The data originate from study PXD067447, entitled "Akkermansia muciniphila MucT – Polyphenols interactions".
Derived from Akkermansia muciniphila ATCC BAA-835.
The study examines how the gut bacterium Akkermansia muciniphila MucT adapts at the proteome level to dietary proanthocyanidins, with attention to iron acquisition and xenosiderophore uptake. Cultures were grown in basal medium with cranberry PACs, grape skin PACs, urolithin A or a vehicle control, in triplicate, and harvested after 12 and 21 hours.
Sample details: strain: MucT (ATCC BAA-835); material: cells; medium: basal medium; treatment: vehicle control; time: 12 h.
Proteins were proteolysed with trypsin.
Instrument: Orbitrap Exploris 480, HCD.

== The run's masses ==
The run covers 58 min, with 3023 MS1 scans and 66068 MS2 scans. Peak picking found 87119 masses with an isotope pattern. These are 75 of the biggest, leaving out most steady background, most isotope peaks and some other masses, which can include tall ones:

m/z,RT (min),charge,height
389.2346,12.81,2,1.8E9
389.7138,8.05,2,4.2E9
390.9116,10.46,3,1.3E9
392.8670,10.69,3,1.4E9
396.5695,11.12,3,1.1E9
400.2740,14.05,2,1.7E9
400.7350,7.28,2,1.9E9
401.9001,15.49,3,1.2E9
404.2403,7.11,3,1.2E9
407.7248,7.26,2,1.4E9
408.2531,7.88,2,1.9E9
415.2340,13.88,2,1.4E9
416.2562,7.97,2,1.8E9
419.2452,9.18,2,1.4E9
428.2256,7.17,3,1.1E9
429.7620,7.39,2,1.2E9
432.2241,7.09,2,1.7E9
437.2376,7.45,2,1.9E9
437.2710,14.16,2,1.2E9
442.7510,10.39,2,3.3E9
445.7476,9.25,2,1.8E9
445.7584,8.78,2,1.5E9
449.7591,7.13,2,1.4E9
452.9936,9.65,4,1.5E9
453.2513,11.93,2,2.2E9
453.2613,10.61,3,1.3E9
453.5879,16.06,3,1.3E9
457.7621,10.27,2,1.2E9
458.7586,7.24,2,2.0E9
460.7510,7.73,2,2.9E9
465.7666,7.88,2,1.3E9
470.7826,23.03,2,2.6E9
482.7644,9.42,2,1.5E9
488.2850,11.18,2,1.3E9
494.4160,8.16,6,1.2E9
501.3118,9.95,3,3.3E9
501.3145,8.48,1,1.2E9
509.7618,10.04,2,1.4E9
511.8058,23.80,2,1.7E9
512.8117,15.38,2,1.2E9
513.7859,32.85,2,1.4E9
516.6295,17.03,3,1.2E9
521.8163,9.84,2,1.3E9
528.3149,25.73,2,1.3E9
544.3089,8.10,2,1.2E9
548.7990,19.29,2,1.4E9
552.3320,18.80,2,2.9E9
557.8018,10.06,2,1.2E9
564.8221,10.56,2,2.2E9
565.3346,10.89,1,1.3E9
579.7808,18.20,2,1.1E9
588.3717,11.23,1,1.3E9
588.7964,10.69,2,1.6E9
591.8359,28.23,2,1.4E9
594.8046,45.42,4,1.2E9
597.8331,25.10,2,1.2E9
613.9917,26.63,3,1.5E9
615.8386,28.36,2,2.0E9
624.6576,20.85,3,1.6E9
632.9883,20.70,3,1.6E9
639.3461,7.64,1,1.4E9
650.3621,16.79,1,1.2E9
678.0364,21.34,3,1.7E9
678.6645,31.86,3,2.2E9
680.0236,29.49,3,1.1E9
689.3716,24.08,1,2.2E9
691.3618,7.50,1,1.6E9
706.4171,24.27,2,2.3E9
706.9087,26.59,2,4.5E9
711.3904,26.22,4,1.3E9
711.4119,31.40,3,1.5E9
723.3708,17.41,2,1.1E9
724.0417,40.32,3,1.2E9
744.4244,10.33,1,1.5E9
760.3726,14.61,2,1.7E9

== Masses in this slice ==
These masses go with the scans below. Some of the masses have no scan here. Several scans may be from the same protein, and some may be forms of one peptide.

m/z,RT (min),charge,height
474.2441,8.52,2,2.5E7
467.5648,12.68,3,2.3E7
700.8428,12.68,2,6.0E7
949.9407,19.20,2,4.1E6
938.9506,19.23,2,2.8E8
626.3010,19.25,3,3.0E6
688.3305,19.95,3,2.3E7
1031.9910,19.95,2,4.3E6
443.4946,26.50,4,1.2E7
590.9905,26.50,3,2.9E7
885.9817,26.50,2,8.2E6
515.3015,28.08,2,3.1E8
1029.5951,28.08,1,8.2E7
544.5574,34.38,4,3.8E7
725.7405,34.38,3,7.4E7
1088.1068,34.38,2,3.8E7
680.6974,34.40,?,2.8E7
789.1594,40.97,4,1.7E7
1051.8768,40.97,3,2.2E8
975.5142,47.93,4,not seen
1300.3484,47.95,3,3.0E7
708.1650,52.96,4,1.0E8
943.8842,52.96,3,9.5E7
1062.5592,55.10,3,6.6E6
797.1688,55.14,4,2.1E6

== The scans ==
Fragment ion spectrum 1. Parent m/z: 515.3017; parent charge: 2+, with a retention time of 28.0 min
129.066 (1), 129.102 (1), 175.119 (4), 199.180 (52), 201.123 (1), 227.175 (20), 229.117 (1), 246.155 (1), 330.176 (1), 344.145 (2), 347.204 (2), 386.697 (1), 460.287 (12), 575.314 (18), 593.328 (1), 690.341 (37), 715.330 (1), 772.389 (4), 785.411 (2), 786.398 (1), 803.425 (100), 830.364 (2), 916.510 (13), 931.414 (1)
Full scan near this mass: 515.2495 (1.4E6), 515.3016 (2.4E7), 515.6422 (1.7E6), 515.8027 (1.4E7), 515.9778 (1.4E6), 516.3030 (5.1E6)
Sequences that fit:
  IIIDDLTAR, 0.99
Protein: Large ribosomal subunit protein uL10 (rplJ, B2UQY4)
Assignments: 175.12 y1, 199.18 a2, 201.12 internal ID-CO, 227.18 b2, 229.12 internal ID, 246.16 y2, 330.18 y3-NH3, 344.15 internal IDD, 347.20 y3, 460.29 y4, 575.31 y5, 690.34 y6, 785.41 y7-H2O, 786.40 y7-NH3, 803.43 y7, 916.51 y8

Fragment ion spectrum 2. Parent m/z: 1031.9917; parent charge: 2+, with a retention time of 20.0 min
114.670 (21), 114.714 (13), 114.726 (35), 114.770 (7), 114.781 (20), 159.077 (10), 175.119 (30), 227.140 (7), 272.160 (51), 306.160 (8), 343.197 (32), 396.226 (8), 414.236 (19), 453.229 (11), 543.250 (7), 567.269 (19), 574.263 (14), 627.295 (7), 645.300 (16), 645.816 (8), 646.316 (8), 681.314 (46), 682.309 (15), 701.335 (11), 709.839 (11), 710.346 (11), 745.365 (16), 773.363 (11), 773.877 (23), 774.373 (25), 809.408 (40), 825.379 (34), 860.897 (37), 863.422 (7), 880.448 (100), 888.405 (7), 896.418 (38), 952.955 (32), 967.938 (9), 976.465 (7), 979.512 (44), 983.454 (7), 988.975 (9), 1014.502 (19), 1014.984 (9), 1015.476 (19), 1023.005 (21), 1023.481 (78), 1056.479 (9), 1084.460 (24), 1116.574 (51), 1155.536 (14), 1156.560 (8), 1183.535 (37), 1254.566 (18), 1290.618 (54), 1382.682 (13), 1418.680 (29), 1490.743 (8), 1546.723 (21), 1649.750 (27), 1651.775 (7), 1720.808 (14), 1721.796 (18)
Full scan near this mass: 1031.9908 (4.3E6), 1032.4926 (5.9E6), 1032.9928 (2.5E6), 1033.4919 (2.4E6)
Sequences that fit:
  SALAACGAQC[+71.0371]HVAKNNFMR, 0.90
Protein: Large ribosomal subunit protein uL10 (rplJ, B2UQY4)
Assignments: 159.08 b2, 175.12 y1, 272.16 b3, 306.16 y2, 343.20 b4, 396.23 b5-H2O, 414.24 b5, 453.23 y3, 567.27 y4, 574.26 b7, 627.30 b8-H2O, 645.30 b8, 645.82 y10^2+, 646.32 y10^2+ isotope, 681.31 y5, 701.34 y11-NH3^2+, 709.84 y11^2+, 710.35 y11^2+ isotope, 745.37 y12^2+, 773.36 b9, 773.88 y13^2+, 774.37 y13^2+ isotope, 809.41 y6, 825.38 y14^2+, 860.90 y15^2+, 863.42 y7-NH3, 880.45 y7, 896.42 y16^2+, 952.96 y17^2+, 979.51 y8, 1023.48 prec-NH3^2+, 1056.48 a11, 1084.46 b11, 1116.57 y9, 1155.54 a12, 1183.54 b12, 1254.57 b13, 1290.62 y10, 1382.68 b14, 1418.68 y11, 1546.72 y13, 1649.75 y14, 1720.81 y15

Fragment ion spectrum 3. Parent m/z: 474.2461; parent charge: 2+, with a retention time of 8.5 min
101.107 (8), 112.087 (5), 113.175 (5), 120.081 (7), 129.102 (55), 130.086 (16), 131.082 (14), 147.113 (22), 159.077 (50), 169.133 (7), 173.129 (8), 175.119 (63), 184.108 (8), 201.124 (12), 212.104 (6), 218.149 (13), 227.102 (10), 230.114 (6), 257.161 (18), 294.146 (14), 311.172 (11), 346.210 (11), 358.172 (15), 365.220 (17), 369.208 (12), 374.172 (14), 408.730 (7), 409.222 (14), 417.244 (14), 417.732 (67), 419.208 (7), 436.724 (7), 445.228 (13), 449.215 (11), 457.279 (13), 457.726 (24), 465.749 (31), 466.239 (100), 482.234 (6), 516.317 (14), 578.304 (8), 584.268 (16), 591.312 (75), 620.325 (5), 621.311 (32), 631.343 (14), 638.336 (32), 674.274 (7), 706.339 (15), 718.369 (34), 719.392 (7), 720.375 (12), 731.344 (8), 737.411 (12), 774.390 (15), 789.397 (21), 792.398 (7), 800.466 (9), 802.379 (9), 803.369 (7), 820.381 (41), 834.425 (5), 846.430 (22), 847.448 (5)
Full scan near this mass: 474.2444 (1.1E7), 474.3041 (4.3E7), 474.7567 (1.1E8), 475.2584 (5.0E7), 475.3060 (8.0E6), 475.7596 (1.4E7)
Sequences that fit:
  TGASDVAGAAK, 0.99
Protein: Large ribosomal subunit protein uL10 (rplJ, B2UQY4)
Assignments: 101.11 imm(K), 129.10 y1-H2O, 130.09 y1-NH3, 131.08 a2, 147.11 y1, 159.08 b2, 201.12 y2-NH3, 212.10 b3-H2O, 218.15 y2, 230.11 b3, 346.21 y4, 417.24 y5, 516.32 y6, 584.27 b7-H2O, 631.34 y7, 718.37 y8, 789.40 y9, 846.43 y10

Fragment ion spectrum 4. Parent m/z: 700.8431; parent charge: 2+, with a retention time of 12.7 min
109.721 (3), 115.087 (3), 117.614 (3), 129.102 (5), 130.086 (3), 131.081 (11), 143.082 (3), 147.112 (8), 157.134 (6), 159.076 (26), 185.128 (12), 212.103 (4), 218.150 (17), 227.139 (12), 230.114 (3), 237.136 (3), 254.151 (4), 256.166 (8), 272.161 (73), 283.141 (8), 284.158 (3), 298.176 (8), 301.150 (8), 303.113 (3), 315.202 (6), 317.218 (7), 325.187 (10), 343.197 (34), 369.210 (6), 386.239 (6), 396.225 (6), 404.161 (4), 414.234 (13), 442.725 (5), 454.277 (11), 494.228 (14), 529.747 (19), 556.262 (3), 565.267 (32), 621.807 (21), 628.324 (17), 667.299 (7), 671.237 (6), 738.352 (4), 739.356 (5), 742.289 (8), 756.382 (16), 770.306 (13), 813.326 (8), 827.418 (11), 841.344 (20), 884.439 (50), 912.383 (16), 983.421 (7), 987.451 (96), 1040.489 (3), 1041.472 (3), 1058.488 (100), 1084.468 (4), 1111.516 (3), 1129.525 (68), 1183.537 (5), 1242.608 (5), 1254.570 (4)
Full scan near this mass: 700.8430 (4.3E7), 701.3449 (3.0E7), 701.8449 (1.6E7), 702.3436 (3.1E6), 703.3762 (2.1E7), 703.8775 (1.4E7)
Against scan 2, the neutral mass is about 662.30 Da lighter. Recurring here: scan 2's b2, b3, b4, b5, b11, b12 and b13. Shifted by that mass: that scan's y6 to 147.11 (y1 here), y7 to 218.15 (y2 here), y8 to 317.22 (y3 here), y9 to 454.28 (y4 here), y10 to 628.32 (y5 here).
Sequences that fit:
  SALAACGAQC[+71.0371]HVAK, 0.90
Protein: Large ribosomal subunit protein uL10 (rplJ, B2UQY4)
Assignments: 115.09 internal AA-CO, 129.10 y1-H2O, 130.09 y1-NH3, 131.08 a2, 143.08 internal AA, 147.11 y1, 157.13 internal AL-CO, 159.08 b2, 185.13 internal AL, 218.15 y2, 237.14 internal HV, 254.15 b3-H2O, 256.17 internal ALA, 272.16 b3, 303.11 internal QC[+71.0371], 315.20 a4, 317.22 y3, 325.19 b4-H2O, 343.20 b4, 386.24 a5, 396.23 b5-H2O, 414.23 b5, 442.73 y8^2+, 454.28 y4, 494.23 y9^2+, 529.75 y10^2+, 565.27 y11^2+, 621.81 y12^2+, 628.32 y5, 739.36 y6-NH3, 756.38 y6, 827.42 y7, 884.44 y8, 987.45 y9, 1058.49 y10, 1084.47 b11, 1129.53 y11, 1183.54 b12, 1242.61 y12, 1254.57 b13

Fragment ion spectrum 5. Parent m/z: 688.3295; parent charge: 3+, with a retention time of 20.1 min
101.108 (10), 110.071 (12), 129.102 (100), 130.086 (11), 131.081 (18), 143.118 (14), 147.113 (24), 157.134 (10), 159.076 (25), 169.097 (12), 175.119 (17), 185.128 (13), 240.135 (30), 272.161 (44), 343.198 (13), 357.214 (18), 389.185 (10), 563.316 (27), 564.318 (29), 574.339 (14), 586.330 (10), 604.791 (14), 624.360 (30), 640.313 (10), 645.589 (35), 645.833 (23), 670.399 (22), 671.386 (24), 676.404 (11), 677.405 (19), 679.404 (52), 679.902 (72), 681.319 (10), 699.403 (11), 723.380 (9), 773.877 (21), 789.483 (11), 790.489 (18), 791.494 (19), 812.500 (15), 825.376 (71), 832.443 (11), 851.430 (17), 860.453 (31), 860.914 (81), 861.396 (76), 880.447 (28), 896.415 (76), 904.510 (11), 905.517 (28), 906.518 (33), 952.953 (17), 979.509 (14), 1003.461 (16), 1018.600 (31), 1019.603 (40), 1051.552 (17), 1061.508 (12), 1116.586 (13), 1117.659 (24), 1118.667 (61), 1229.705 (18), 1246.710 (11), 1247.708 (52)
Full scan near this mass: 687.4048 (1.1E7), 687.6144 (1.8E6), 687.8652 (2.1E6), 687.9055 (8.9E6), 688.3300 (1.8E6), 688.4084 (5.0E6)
The same neutral mass as scan 2, in a different charge state and at about the same time. The peaks in common include scan 2's y1, y5, y7, y8, y13^2+, y14^2+, y16^2+ and y17^2+.
Sequences that fit:
  SALAACGAQC[+71.0371]HVAKNNFMR, 0.70
  anything else, 0.30
Protein: Large ribosomal subunit protein uL10 (rplJ, B2UQY4), if the peptide is right
Assignments: 101.11 imm(K), 110.07 imm(H), 131.08 a2, 159.08 b2, 175.12 y1, 272.16 b3, 343.20 b4, 681.32 y5, 773.88 y13^2+, 825.38 y14^2+, 880.45 y7, 896.42 y16^2+, 952.95 y17^2+, 979.51 y8

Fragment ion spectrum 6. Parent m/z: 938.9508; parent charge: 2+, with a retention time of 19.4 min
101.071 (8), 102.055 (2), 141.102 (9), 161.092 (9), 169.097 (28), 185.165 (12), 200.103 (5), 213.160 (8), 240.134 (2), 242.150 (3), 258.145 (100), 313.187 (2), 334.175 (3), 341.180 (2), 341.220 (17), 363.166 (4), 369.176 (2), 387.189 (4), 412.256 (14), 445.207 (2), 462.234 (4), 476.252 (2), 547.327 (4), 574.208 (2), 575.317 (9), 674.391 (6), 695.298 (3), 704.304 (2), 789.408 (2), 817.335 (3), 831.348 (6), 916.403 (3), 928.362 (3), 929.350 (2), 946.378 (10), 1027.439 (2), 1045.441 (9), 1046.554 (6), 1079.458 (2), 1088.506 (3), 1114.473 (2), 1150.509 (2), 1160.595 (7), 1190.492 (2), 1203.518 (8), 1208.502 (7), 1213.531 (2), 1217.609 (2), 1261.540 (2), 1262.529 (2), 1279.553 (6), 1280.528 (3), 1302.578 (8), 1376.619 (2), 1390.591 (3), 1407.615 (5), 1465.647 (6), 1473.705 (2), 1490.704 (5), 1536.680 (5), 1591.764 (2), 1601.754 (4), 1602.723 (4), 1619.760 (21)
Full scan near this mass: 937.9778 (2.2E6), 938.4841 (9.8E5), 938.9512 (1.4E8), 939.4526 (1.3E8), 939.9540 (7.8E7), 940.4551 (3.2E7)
Sequences that fit:
  VIQAYVDKENGGSEEPAA, 0.99
Protein: Large ribosomal subunit protein uL10 (rplJ, B2UQY4)
Assignments: 101.07 imm(Q), 102.06 imm(E), 141.10 internal PA-CO, 161.09 y2, 169.10 internal PA, 185.17 a2, 200.10 internal QA, 213.16 b2, 240.13 y3-H2O, 242.15 internal IQ, 258.15 y3, 313.19 internal IQA, 334.18 internal AYV, 341.22 b3, 363.17 internal QAY, 369.18 y4-H2O, 387.19 y4, 412.26 b4, 462.23 internal QAYV, 476.25 internal IQAY, 547.33 a5, 575.32 b5, 674.39 b6, 789.41 b7, 831.35 y9, 1046.55 b9, 1160.60 b10, 1203.52 y12, 1217.61 b11, 1302.58 y13, 1465.65 y14, 1473.71 b14-NH3, 1490.70 b14, 1536.68 y15, 1591.76 a15, 1601.75 b15-H2O, 1602.72 b15-NH3, 1619.76 b15

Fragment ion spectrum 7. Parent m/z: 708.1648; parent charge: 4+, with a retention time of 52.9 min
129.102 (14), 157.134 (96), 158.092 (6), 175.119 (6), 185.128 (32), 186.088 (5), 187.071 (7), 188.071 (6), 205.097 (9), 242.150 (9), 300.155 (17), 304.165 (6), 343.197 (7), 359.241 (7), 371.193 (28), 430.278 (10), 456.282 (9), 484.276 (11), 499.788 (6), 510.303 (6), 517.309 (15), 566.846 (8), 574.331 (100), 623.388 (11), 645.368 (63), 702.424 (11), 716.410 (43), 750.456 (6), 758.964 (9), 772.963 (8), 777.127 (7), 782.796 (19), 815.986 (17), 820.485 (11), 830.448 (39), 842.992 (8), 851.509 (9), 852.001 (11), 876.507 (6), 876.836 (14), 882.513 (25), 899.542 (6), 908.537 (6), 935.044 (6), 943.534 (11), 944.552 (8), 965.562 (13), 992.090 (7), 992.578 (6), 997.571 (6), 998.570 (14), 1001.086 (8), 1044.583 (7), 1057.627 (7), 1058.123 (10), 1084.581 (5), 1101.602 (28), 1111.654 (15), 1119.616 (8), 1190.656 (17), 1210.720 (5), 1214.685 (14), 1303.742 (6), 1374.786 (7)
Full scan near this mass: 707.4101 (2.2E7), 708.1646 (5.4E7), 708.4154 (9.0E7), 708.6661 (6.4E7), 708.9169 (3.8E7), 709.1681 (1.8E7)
Sequences that fit:
  AIGELPPRDQLLAKLLGTINAAGSALAR, 0.99
Protein: Large ribosomal subunit protein uL10 (rplJ, B2UQY4)
Assignments: 157.13 a2, 158.09 y1-NH3, 175.12 y1, 185.13 b2, 186.09 internal NA, 187.07 internal GE, 242.15 b3, 300.16 internal IGE, 343.20 a4, 359.24 y3, 371.19 b4, 430.28 y4, 456.28 a5, 484.28 b5, 517.31 y5, 574.33 y6, 645.37 y7, 716.41 y8, 782.80 y23^3+, 830.45 y9, 882.51 y26^3+, 935.04 b18-H2O^2+, 943.53 y10, 992.09 b19-NH3^2+, 998.57 y20^2+, 1044.58 y11, 1057.63 b20^2+, 1058.12 b20^2+ isotope, 1084.58 y12-NH3, 1101.60 y12, 1190.66 b11, 1214.69 y13, 1303.74 b12, 1374.79 b13

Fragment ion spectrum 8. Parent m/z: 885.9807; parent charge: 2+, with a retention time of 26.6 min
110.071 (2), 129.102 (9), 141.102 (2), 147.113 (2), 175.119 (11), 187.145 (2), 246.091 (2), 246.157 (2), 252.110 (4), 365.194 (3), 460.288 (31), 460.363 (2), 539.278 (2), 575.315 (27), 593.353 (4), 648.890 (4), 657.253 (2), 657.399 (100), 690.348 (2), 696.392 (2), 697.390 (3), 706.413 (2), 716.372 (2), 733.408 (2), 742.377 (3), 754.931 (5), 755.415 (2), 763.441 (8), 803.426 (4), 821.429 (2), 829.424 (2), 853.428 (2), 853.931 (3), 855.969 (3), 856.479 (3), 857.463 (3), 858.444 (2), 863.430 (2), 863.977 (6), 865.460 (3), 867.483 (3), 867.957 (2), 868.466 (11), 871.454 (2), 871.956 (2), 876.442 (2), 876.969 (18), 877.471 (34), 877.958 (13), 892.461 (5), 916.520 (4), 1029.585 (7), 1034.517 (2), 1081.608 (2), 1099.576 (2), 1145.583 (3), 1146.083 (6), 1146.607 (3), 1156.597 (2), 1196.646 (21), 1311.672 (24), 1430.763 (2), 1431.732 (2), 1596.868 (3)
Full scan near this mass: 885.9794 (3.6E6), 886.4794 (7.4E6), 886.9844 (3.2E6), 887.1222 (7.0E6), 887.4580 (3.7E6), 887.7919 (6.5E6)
Compared with scan 1, this peptide measures about 741.36 Da heavier. Recurring here: scan 1's y1, y2, y4, y5, y6, y7 and y8.
Sequences that fit:
  MNPDKRIIIDDLTAR, 0.99
Protein: Large ribosomal subunit protein uL10 (rplJ, B2UQY4)
Assignments: 175.12 y1, 246.09 b2, 246.16 y2, 460.29 y4, 575.32 y5, 593.35 y10^2+, 648.89 y11-NH3^2+, 657.40 y11^2+, 690.35 y6, 706.41 y12-NH3^2+, 742.38 b6, 754.93 y13-NH3^2+, 763.44 y13^2+, 803.43 y7, 876.97 prec-H2O^2+, 877.47 prec-NH3^2+, 916.52 y8, 1029.59 y9, 1081.61 b9, 1196.65 b10, 1311.67 b11, 1596.87 b14

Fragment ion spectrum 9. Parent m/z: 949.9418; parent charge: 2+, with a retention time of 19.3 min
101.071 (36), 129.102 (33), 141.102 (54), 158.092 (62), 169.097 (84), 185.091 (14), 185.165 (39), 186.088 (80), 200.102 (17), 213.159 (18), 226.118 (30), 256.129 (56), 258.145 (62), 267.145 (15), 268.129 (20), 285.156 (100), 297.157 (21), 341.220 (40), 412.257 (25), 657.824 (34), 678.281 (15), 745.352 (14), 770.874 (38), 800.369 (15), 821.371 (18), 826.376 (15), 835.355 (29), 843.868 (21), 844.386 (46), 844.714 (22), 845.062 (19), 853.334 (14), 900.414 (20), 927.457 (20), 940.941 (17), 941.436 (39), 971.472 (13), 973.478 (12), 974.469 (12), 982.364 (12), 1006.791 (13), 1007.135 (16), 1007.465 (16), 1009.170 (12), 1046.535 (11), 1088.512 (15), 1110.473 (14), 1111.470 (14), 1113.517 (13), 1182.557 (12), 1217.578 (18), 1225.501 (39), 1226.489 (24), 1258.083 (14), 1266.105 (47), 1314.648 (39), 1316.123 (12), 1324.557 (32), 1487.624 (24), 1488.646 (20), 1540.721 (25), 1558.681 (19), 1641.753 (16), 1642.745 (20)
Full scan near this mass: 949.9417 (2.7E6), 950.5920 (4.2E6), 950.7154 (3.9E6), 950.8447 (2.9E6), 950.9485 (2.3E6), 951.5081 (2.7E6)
Compared with scan 6, the neutral mass is about 21.98 Da heavier. The peaks in common include that scan's b2, b3, b4, b9 and y3. Moved by the same mass: scan 6's b15 to 1641.75, y9 to 853.33, y12 to 1225.50, y13 to 1324.56, y14 to 1487.62.
Sequences that fit:
  VIQAYVDKENGGSEEPAA + a sodium ion in place of a proton (+21.982 Da) (site open), 0.90
Protein: Large ribosomal subunit protein uL10 (rplJ, B2UQY4)
Assignments: 101.07 imm(Q), 185.17 a2, 213.16 b2, 258.15 y3, 341.22 b3, 412.26 b4, 821.37 b15^2+, 835.36 y16-NH3^2+, 843.87 y16^2+, 853.33 y9, 900.41 y17^2+, 940.94 prec-H2O^2+, 941.44 prec-NH3^2+, 982.36 y10, 1046.54 b9, 1110.47 y11, 1111.47 y11 isotope, 1225.50 y12, 1324.56 y13, 1487.62 y14, 1558.68 y15, 1641.75 b15, 1642.75 b15 isotope

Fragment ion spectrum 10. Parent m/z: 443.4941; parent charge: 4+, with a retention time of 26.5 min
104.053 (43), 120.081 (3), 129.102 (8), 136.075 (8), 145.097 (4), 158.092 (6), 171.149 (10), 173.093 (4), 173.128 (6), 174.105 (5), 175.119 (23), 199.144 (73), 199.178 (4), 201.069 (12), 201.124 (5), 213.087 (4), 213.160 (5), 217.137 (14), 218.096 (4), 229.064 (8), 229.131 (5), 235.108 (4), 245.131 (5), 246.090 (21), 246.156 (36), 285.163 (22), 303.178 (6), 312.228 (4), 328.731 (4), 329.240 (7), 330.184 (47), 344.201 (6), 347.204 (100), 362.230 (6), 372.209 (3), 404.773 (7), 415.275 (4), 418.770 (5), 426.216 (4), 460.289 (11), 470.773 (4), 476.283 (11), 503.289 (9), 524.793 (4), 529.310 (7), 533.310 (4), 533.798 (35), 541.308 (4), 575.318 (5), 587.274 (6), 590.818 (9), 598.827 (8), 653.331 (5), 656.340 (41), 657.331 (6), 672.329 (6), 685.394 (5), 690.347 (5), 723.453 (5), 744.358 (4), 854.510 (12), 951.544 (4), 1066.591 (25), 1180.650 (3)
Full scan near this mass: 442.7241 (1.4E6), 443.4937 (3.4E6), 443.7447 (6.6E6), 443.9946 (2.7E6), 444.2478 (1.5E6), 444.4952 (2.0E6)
Same neutral mass as scan 8, at another charge and at about the same time. The peaks in common include that scan's b2, y1, y2, y4, y5 and y6.
Sequences that fit:
  MNPDKRIIIDDLTAR, 0.99
Protein: Large ribosomal subunit protein uL10 (rplJ, B2UQY4)
Assignments: 104.05 imm(M), 145.10 internal TA-CO, 158.09 y1-NH3, 173.09 internal TA, 174.11 y3^2+, 175.12 y1, 213.09 internal PD, 218.10 a2, 229.06 b2-NH3, 229.13 y2-NH3, 246.09 b2, 246.16 y2, 347.20 y3, 460.29 y4, 541.31 b9^2+, 575.32 y5, 598.83 b10^2+, 656.34 b11^2+, 672.33 y6-H2O, 690.35 y6, 723.45 internal PDKRII

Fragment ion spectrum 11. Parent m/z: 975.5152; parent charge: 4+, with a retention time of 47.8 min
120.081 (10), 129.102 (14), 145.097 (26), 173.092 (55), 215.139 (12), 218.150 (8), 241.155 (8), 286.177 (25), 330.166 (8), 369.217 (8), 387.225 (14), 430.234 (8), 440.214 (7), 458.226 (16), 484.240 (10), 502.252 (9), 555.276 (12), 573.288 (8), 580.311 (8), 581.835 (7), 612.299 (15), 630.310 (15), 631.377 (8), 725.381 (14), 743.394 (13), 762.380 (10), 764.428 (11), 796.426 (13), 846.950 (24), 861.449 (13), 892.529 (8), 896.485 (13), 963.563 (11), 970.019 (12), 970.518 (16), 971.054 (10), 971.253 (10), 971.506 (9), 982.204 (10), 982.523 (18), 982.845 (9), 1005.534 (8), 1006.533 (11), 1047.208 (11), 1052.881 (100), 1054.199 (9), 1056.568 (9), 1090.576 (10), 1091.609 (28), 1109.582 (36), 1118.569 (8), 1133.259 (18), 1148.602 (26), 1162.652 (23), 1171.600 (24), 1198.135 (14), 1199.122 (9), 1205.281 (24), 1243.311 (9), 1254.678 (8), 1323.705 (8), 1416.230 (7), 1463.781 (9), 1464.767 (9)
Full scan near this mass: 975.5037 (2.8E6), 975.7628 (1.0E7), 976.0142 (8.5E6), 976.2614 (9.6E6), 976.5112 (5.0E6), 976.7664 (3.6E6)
Sequences that fit:
  TALTDAGLPDIGEHLVGQTAFVTGASDVAGAAKAINTFAK, 0.99
Protein: Large ribosomal subunit protein uL10 (rplJ, B2UQY4)
Assignments: 120.08 imm(F), 129.10 y1-H2O, 145.10 a2, 173.09 b2, 215.14 internal LT, 218.15 y2, 286.18 b3, 330.17 internal LTD, 369.22 b4-H2O, 387.23 b4, 484.24 b5-H2O, 502.25 b5, 555.28 b6-H2O, 573.29 b6, 580.31 y5, 581.84 y12^2+, 612.30 b7-H2O, 630.31 b7, 631.38 y13^2+, 725.38 b8-H2O, 743.39 b8, 764.43 y7, 796.43 y17^2+, 846.95 y18^2+, 892.53 y8, 896.49 y19^2+, 963.56 y9, 970.02 y20^2+, 970.52 y20^2+ isotope, 971.25 prec-NH3^4+, 971.51 prec-NH3^4+ isotope, 1005.53 y21^2+, 1052.88 y32^3+, 1090.58 y33^3+, 1091.61 y11, 1109.58 y34^3+, 1133.26 y35^3+, 1148.60 y24^2+, 1162.65 y12, 1171.60 y36^3+, 1198.14 y25^2+, 1205.28 y37^3+, 1254.68 y26^2+, 1416.23 y29^2+, 1463.78 y15

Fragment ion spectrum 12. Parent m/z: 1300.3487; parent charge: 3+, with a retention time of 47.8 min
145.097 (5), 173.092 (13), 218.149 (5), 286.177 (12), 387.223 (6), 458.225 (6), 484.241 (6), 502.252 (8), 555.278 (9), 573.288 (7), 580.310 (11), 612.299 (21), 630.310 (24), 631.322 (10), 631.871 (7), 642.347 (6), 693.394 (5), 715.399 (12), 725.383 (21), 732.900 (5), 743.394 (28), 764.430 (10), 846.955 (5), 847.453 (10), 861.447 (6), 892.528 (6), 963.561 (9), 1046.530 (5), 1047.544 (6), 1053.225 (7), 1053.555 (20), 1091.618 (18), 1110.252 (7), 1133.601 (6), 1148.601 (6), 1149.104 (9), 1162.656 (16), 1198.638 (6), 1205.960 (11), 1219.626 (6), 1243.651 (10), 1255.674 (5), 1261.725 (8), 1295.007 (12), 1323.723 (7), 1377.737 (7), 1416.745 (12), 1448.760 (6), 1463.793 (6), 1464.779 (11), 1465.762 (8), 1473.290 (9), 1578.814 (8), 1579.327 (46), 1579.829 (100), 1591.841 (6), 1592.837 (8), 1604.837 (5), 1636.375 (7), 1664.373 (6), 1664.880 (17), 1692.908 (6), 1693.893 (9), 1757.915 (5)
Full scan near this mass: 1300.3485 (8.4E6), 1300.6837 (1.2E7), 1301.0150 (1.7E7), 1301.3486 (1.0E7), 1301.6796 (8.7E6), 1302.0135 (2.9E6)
The same neutral mass as scan 11, at another charge and at about the same time. Shared peaks include scan 11's y7, y8, y9, y11, y12, y15, y18^2+ and y24^2+.
Sequences that fit:
  TALTDAGLPDIGEHLVGQTAFVTGASDVAGAAKAINTFAK, 0.99
Protein: Large ribosomal subunit protein uL10 (rplJ, B2UQY4)
Assignments: 145.10 a2, 173.09 b2, 218.15 y2, 286.18 b3, 387.22 b4, 484.24 b5-H2O, 502.25 b5, 555.28 b6-H2O, 573.29 b6, 580.31 y5, 612.30 b7-H2O, 630.31 b7, 693.39 y6, 715.40 a8, 725.38 b8-H2O, 743.39 b8, 764.43 y7, 846.96 y18^2+, 892.53 y8, 963.56 y9, 1047.54 y22-NH3^2+, 1091.62 y11, 1148.60 y24^2+, 1149.10 y24^2+ isotope, 1162.66 y12, 1261.73 y13, 1463.79 y15, 1578.81 y32^2+, 1591.84 y17, 1592.84 y17 isotope, 1692.91 y18

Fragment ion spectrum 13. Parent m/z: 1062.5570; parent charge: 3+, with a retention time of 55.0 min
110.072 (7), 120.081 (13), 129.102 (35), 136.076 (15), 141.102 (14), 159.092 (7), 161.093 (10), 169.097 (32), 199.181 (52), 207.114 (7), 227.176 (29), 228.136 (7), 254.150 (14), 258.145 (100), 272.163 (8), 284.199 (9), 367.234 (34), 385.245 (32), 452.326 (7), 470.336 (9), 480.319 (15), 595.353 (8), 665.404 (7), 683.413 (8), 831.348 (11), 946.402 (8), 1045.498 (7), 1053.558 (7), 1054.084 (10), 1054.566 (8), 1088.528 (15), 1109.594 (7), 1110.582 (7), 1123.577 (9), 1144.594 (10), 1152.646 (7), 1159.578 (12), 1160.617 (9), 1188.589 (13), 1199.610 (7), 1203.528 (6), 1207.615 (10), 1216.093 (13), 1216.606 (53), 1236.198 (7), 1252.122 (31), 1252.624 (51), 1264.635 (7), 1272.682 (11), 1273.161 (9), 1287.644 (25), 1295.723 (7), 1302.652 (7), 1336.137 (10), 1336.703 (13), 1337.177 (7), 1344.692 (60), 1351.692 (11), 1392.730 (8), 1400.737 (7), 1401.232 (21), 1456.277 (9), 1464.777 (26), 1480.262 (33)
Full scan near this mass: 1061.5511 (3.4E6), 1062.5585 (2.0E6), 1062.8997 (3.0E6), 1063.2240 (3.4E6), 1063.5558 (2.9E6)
Compared with scan 6, this peptide measures about 1308.76 Da heavier. Recurring here: scan 6's y2, y3, y9 and y12.
Sequences that fit:
  LLGTINAAGSALARVIQAYVDKENGGSEEPAA, 0.90
Protein: Large ribosomal subunit protein uL10 (rplJ, B2UQY4)
Assignments: 136.08 imm(Y), 141.10 internal PA-CO, 161.09 y2, 169.10 internal PA, 199.18 a2, 227.18 b2, 228.14 internal IN, 254.15 internal LGT-H2O, 258.15 y3, 272.16 internal LGT, 284.20 b3, 367.23 b4-H2O, 385.25 b4, 480.32 b5-H2O, 595.35 b6-NH3, 665.40 b7-H2O, 683.41 b7, 831.35 y9, 1144.59 y22^2+, 1203.53 y12, 1207.62 y24-H2O^2+, 1216.61 y24^2+, 1252.12 y25^2+, 1252.62 y25^2+ isotope, 1287.64 y26^2+, 1336.14 y27-NH3^2+, 1401.23 y28^2+, 1464.78 b29^2+, 1480.26 y30^2+

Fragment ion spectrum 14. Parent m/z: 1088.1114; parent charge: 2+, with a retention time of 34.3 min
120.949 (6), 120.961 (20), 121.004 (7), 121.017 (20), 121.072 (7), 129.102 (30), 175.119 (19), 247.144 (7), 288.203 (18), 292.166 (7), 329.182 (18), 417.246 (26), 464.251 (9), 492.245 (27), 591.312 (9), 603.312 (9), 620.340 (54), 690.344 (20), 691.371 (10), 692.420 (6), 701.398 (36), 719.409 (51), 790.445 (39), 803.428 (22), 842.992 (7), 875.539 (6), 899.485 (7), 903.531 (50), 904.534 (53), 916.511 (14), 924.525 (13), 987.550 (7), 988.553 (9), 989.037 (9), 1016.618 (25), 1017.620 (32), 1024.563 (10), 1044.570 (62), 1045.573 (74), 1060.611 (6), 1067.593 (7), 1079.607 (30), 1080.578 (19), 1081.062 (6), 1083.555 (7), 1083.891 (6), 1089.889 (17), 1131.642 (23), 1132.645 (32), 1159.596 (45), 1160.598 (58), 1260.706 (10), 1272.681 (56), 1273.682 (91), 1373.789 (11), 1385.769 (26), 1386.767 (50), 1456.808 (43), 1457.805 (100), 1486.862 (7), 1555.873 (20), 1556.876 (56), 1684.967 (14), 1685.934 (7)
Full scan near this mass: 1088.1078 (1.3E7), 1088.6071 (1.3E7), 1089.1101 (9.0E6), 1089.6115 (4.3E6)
Sequences that fit:
  KAEYKVAILDGAILSADEIR, 0.99
Protein: Large ribosomal subunit protein uL10 (rplJ, B2UQY4)
Assignments: 175.12 y1, 288.20 y2, 292.17 internal YK, 329.18 b3, 417.25 y3, 464.25 a4, 492.25 b4, 603.31 y5, 620.34 b5, 690.34 y6, 701.40 b6-H2O, 719.41 b6, 790.45 b7, 803.43 y7, 875.54 a8, 899.49 y8-NH3, 903.53 b8, 904.53 b8 isotope, 916.51 y8, 987.55 y9, 1016.62 b9, 1044.57 y10, 1045.57 y10 isotope, 1131.64 b10, 1132.65 b10 isotope, 1159.60 y11, 1160.60 y11 isotope, 1272.68 y12, 1385.77 y13, 1456.81 y14, 1555.87 y15

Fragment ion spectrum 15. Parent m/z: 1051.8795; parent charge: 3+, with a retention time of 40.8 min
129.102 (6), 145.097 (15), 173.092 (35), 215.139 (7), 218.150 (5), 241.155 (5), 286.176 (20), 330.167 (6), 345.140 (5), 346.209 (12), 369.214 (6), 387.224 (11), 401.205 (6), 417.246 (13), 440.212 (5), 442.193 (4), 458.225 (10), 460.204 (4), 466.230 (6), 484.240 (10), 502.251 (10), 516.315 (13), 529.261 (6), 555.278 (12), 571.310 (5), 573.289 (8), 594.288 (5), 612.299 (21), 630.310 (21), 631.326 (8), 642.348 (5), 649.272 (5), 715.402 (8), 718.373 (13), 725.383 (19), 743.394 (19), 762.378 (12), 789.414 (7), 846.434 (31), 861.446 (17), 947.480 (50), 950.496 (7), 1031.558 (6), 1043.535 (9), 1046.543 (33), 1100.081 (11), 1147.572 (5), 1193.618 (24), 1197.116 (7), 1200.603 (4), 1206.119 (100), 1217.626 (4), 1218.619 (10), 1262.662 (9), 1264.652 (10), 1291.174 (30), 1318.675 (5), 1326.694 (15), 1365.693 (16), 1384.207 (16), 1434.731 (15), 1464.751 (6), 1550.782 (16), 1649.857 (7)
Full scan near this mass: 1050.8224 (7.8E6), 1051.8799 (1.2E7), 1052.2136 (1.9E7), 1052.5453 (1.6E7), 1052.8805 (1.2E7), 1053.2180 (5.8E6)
Against scan 12, this peptide measures about 745.41 Da lighter. Shared peaks include that scan's b2, b3, b4, b5, b6, b7, b8 and y2. Shifted by that mass: scan 12's y11 to 346.21 (y4 here), y12 to 417.25 (y5 here), y13 to 516.32 (y6 here), y15 to 718.37 (y8 here), y17 to 846.43 (y10 here).
Sequences that fit:
  TALTDAGLPDIGEHLVGQTAFVTGASDVAGAAK, 0.99
Protein: Large ribosomal subunit protein uL10 (rplJ, B2UQY4)
Assignments: 129.10 y1-H2O, 145.10 y3^2+, 173.09 b2, 215.14 internal LT, 218.15 y2, 286.18 b3, 330.17 internal LTD, 345.14 internal TDAG, 346.21 y4, 369.21 b4-H2O, 387.22 b4, 401.21 internal ALTD, 417.25 y5, 484.24 b5-H2O, 502.25 b5, 516.32 y6, 555.28 b6-H2O, 573.29 b6, 612.30 b7-H2O, 630.31 b7, 715.40 a8, 718.37 y8, 725.38 b8-H2O, 743.39 b8, 789.41 y9, 846.43 y10, 947.48 y11, 950.50 y20^2+, 1043.54 y22^2+, 1046.54 y12, 1100.08 y23^2+, 1193.62 y13, 1197.12 y25-H2O^2+, 1206.12 y25^2+, 1218.62 b25^2+, 1262.66 y26^2+, 1264.65 y14, 1291.17 y27^2+, 1326.69 y28^2+, 1365.69 y15, 1384.21 y29^2+, 1434.73 y30^2+, 1550.78 y17, 1649.86 y18

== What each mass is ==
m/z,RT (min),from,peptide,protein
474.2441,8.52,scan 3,TGASDVAGAAK,rplJ
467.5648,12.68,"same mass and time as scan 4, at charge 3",SALAACGAQC[+71.0371]HVAK,rplJ
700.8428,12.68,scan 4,SALAACGAQC[+71.0371]HVAK,rplJ
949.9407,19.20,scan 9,VIQAYVDKENGGSEEPAA with a sodium ion in place of a proton (+21.982 Da) (unlocalised),rplJ
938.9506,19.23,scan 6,VIQAYVDKENGGSEEPAA,rplJ
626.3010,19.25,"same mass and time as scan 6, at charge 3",VIQAYVDKENGGSEEPAA,rplJ
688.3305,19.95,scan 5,SALAACGAQC[+71.0371]HVAKNNFMR (uncertain),"rplJ, if the peptide is right"
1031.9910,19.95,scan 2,SALAACGAQC[+71.0371]HVAKNNFMR,rplJ
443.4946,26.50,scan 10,MNPDKRIIIDDLTAR,rplJ
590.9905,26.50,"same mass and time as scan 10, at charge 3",MNPDKRIIIDDLTAR,rplJ
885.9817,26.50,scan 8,MNPDKRIIIDDLTAR,rplJ
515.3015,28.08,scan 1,IIIDDLTAR,rplJ
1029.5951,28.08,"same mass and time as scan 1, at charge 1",IIIDDLTAR,rplJ
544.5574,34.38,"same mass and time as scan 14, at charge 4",KAEYKVAILDGAILSADEIR,rplJ
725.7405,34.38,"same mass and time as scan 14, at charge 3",KAEYKVAILDGAILSADEIR,rplJ
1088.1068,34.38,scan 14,KAEYKVAILDGAILSADEIR,rplJ
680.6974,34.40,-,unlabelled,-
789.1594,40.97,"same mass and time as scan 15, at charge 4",TALTDAGLPDIGEHLVGQTAFVTGASDVAGAAK,rplJ
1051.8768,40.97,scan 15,TALTDAGLPDIGEHLVGQTAFVTGASDVAGAAK,rplJ
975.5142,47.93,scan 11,TALTDAGLPDIGEHLVGQTAFVTGASDVAGAAKAINTFAK,rplJ
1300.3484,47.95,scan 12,TALTDAGLPDIGEHLVGQTAFVTGASDVAGAAKAINTFAK,rplJ
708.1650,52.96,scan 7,AIGELPPRDQLLAKLLGTINAAGSALAR,rplJ
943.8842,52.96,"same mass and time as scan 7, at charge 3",AIGELPPRDQLLAKLLGTINAAGSALAR,rplJ
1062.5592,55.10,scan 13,LLGTINAAGSALARVIQAYVDKENGGSEEPAA,rplJ
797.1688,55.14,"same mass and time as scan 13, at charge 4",LLGTINAAGSALARVIQAYVDKENGGSEEPAA,rplJ

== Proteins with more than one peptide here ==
- Scans 1, 2, 3, 4, 6, 7, 8, 9, 10, 11, 12, 13, 14 and 15: 11 peptides of Large ribosomal subunit protein uL10 (rplJ, B2UQY4). These scans cover residues 1-15, 40-98 and 102-167 of its 167 residues. Scan 5 may belong here too.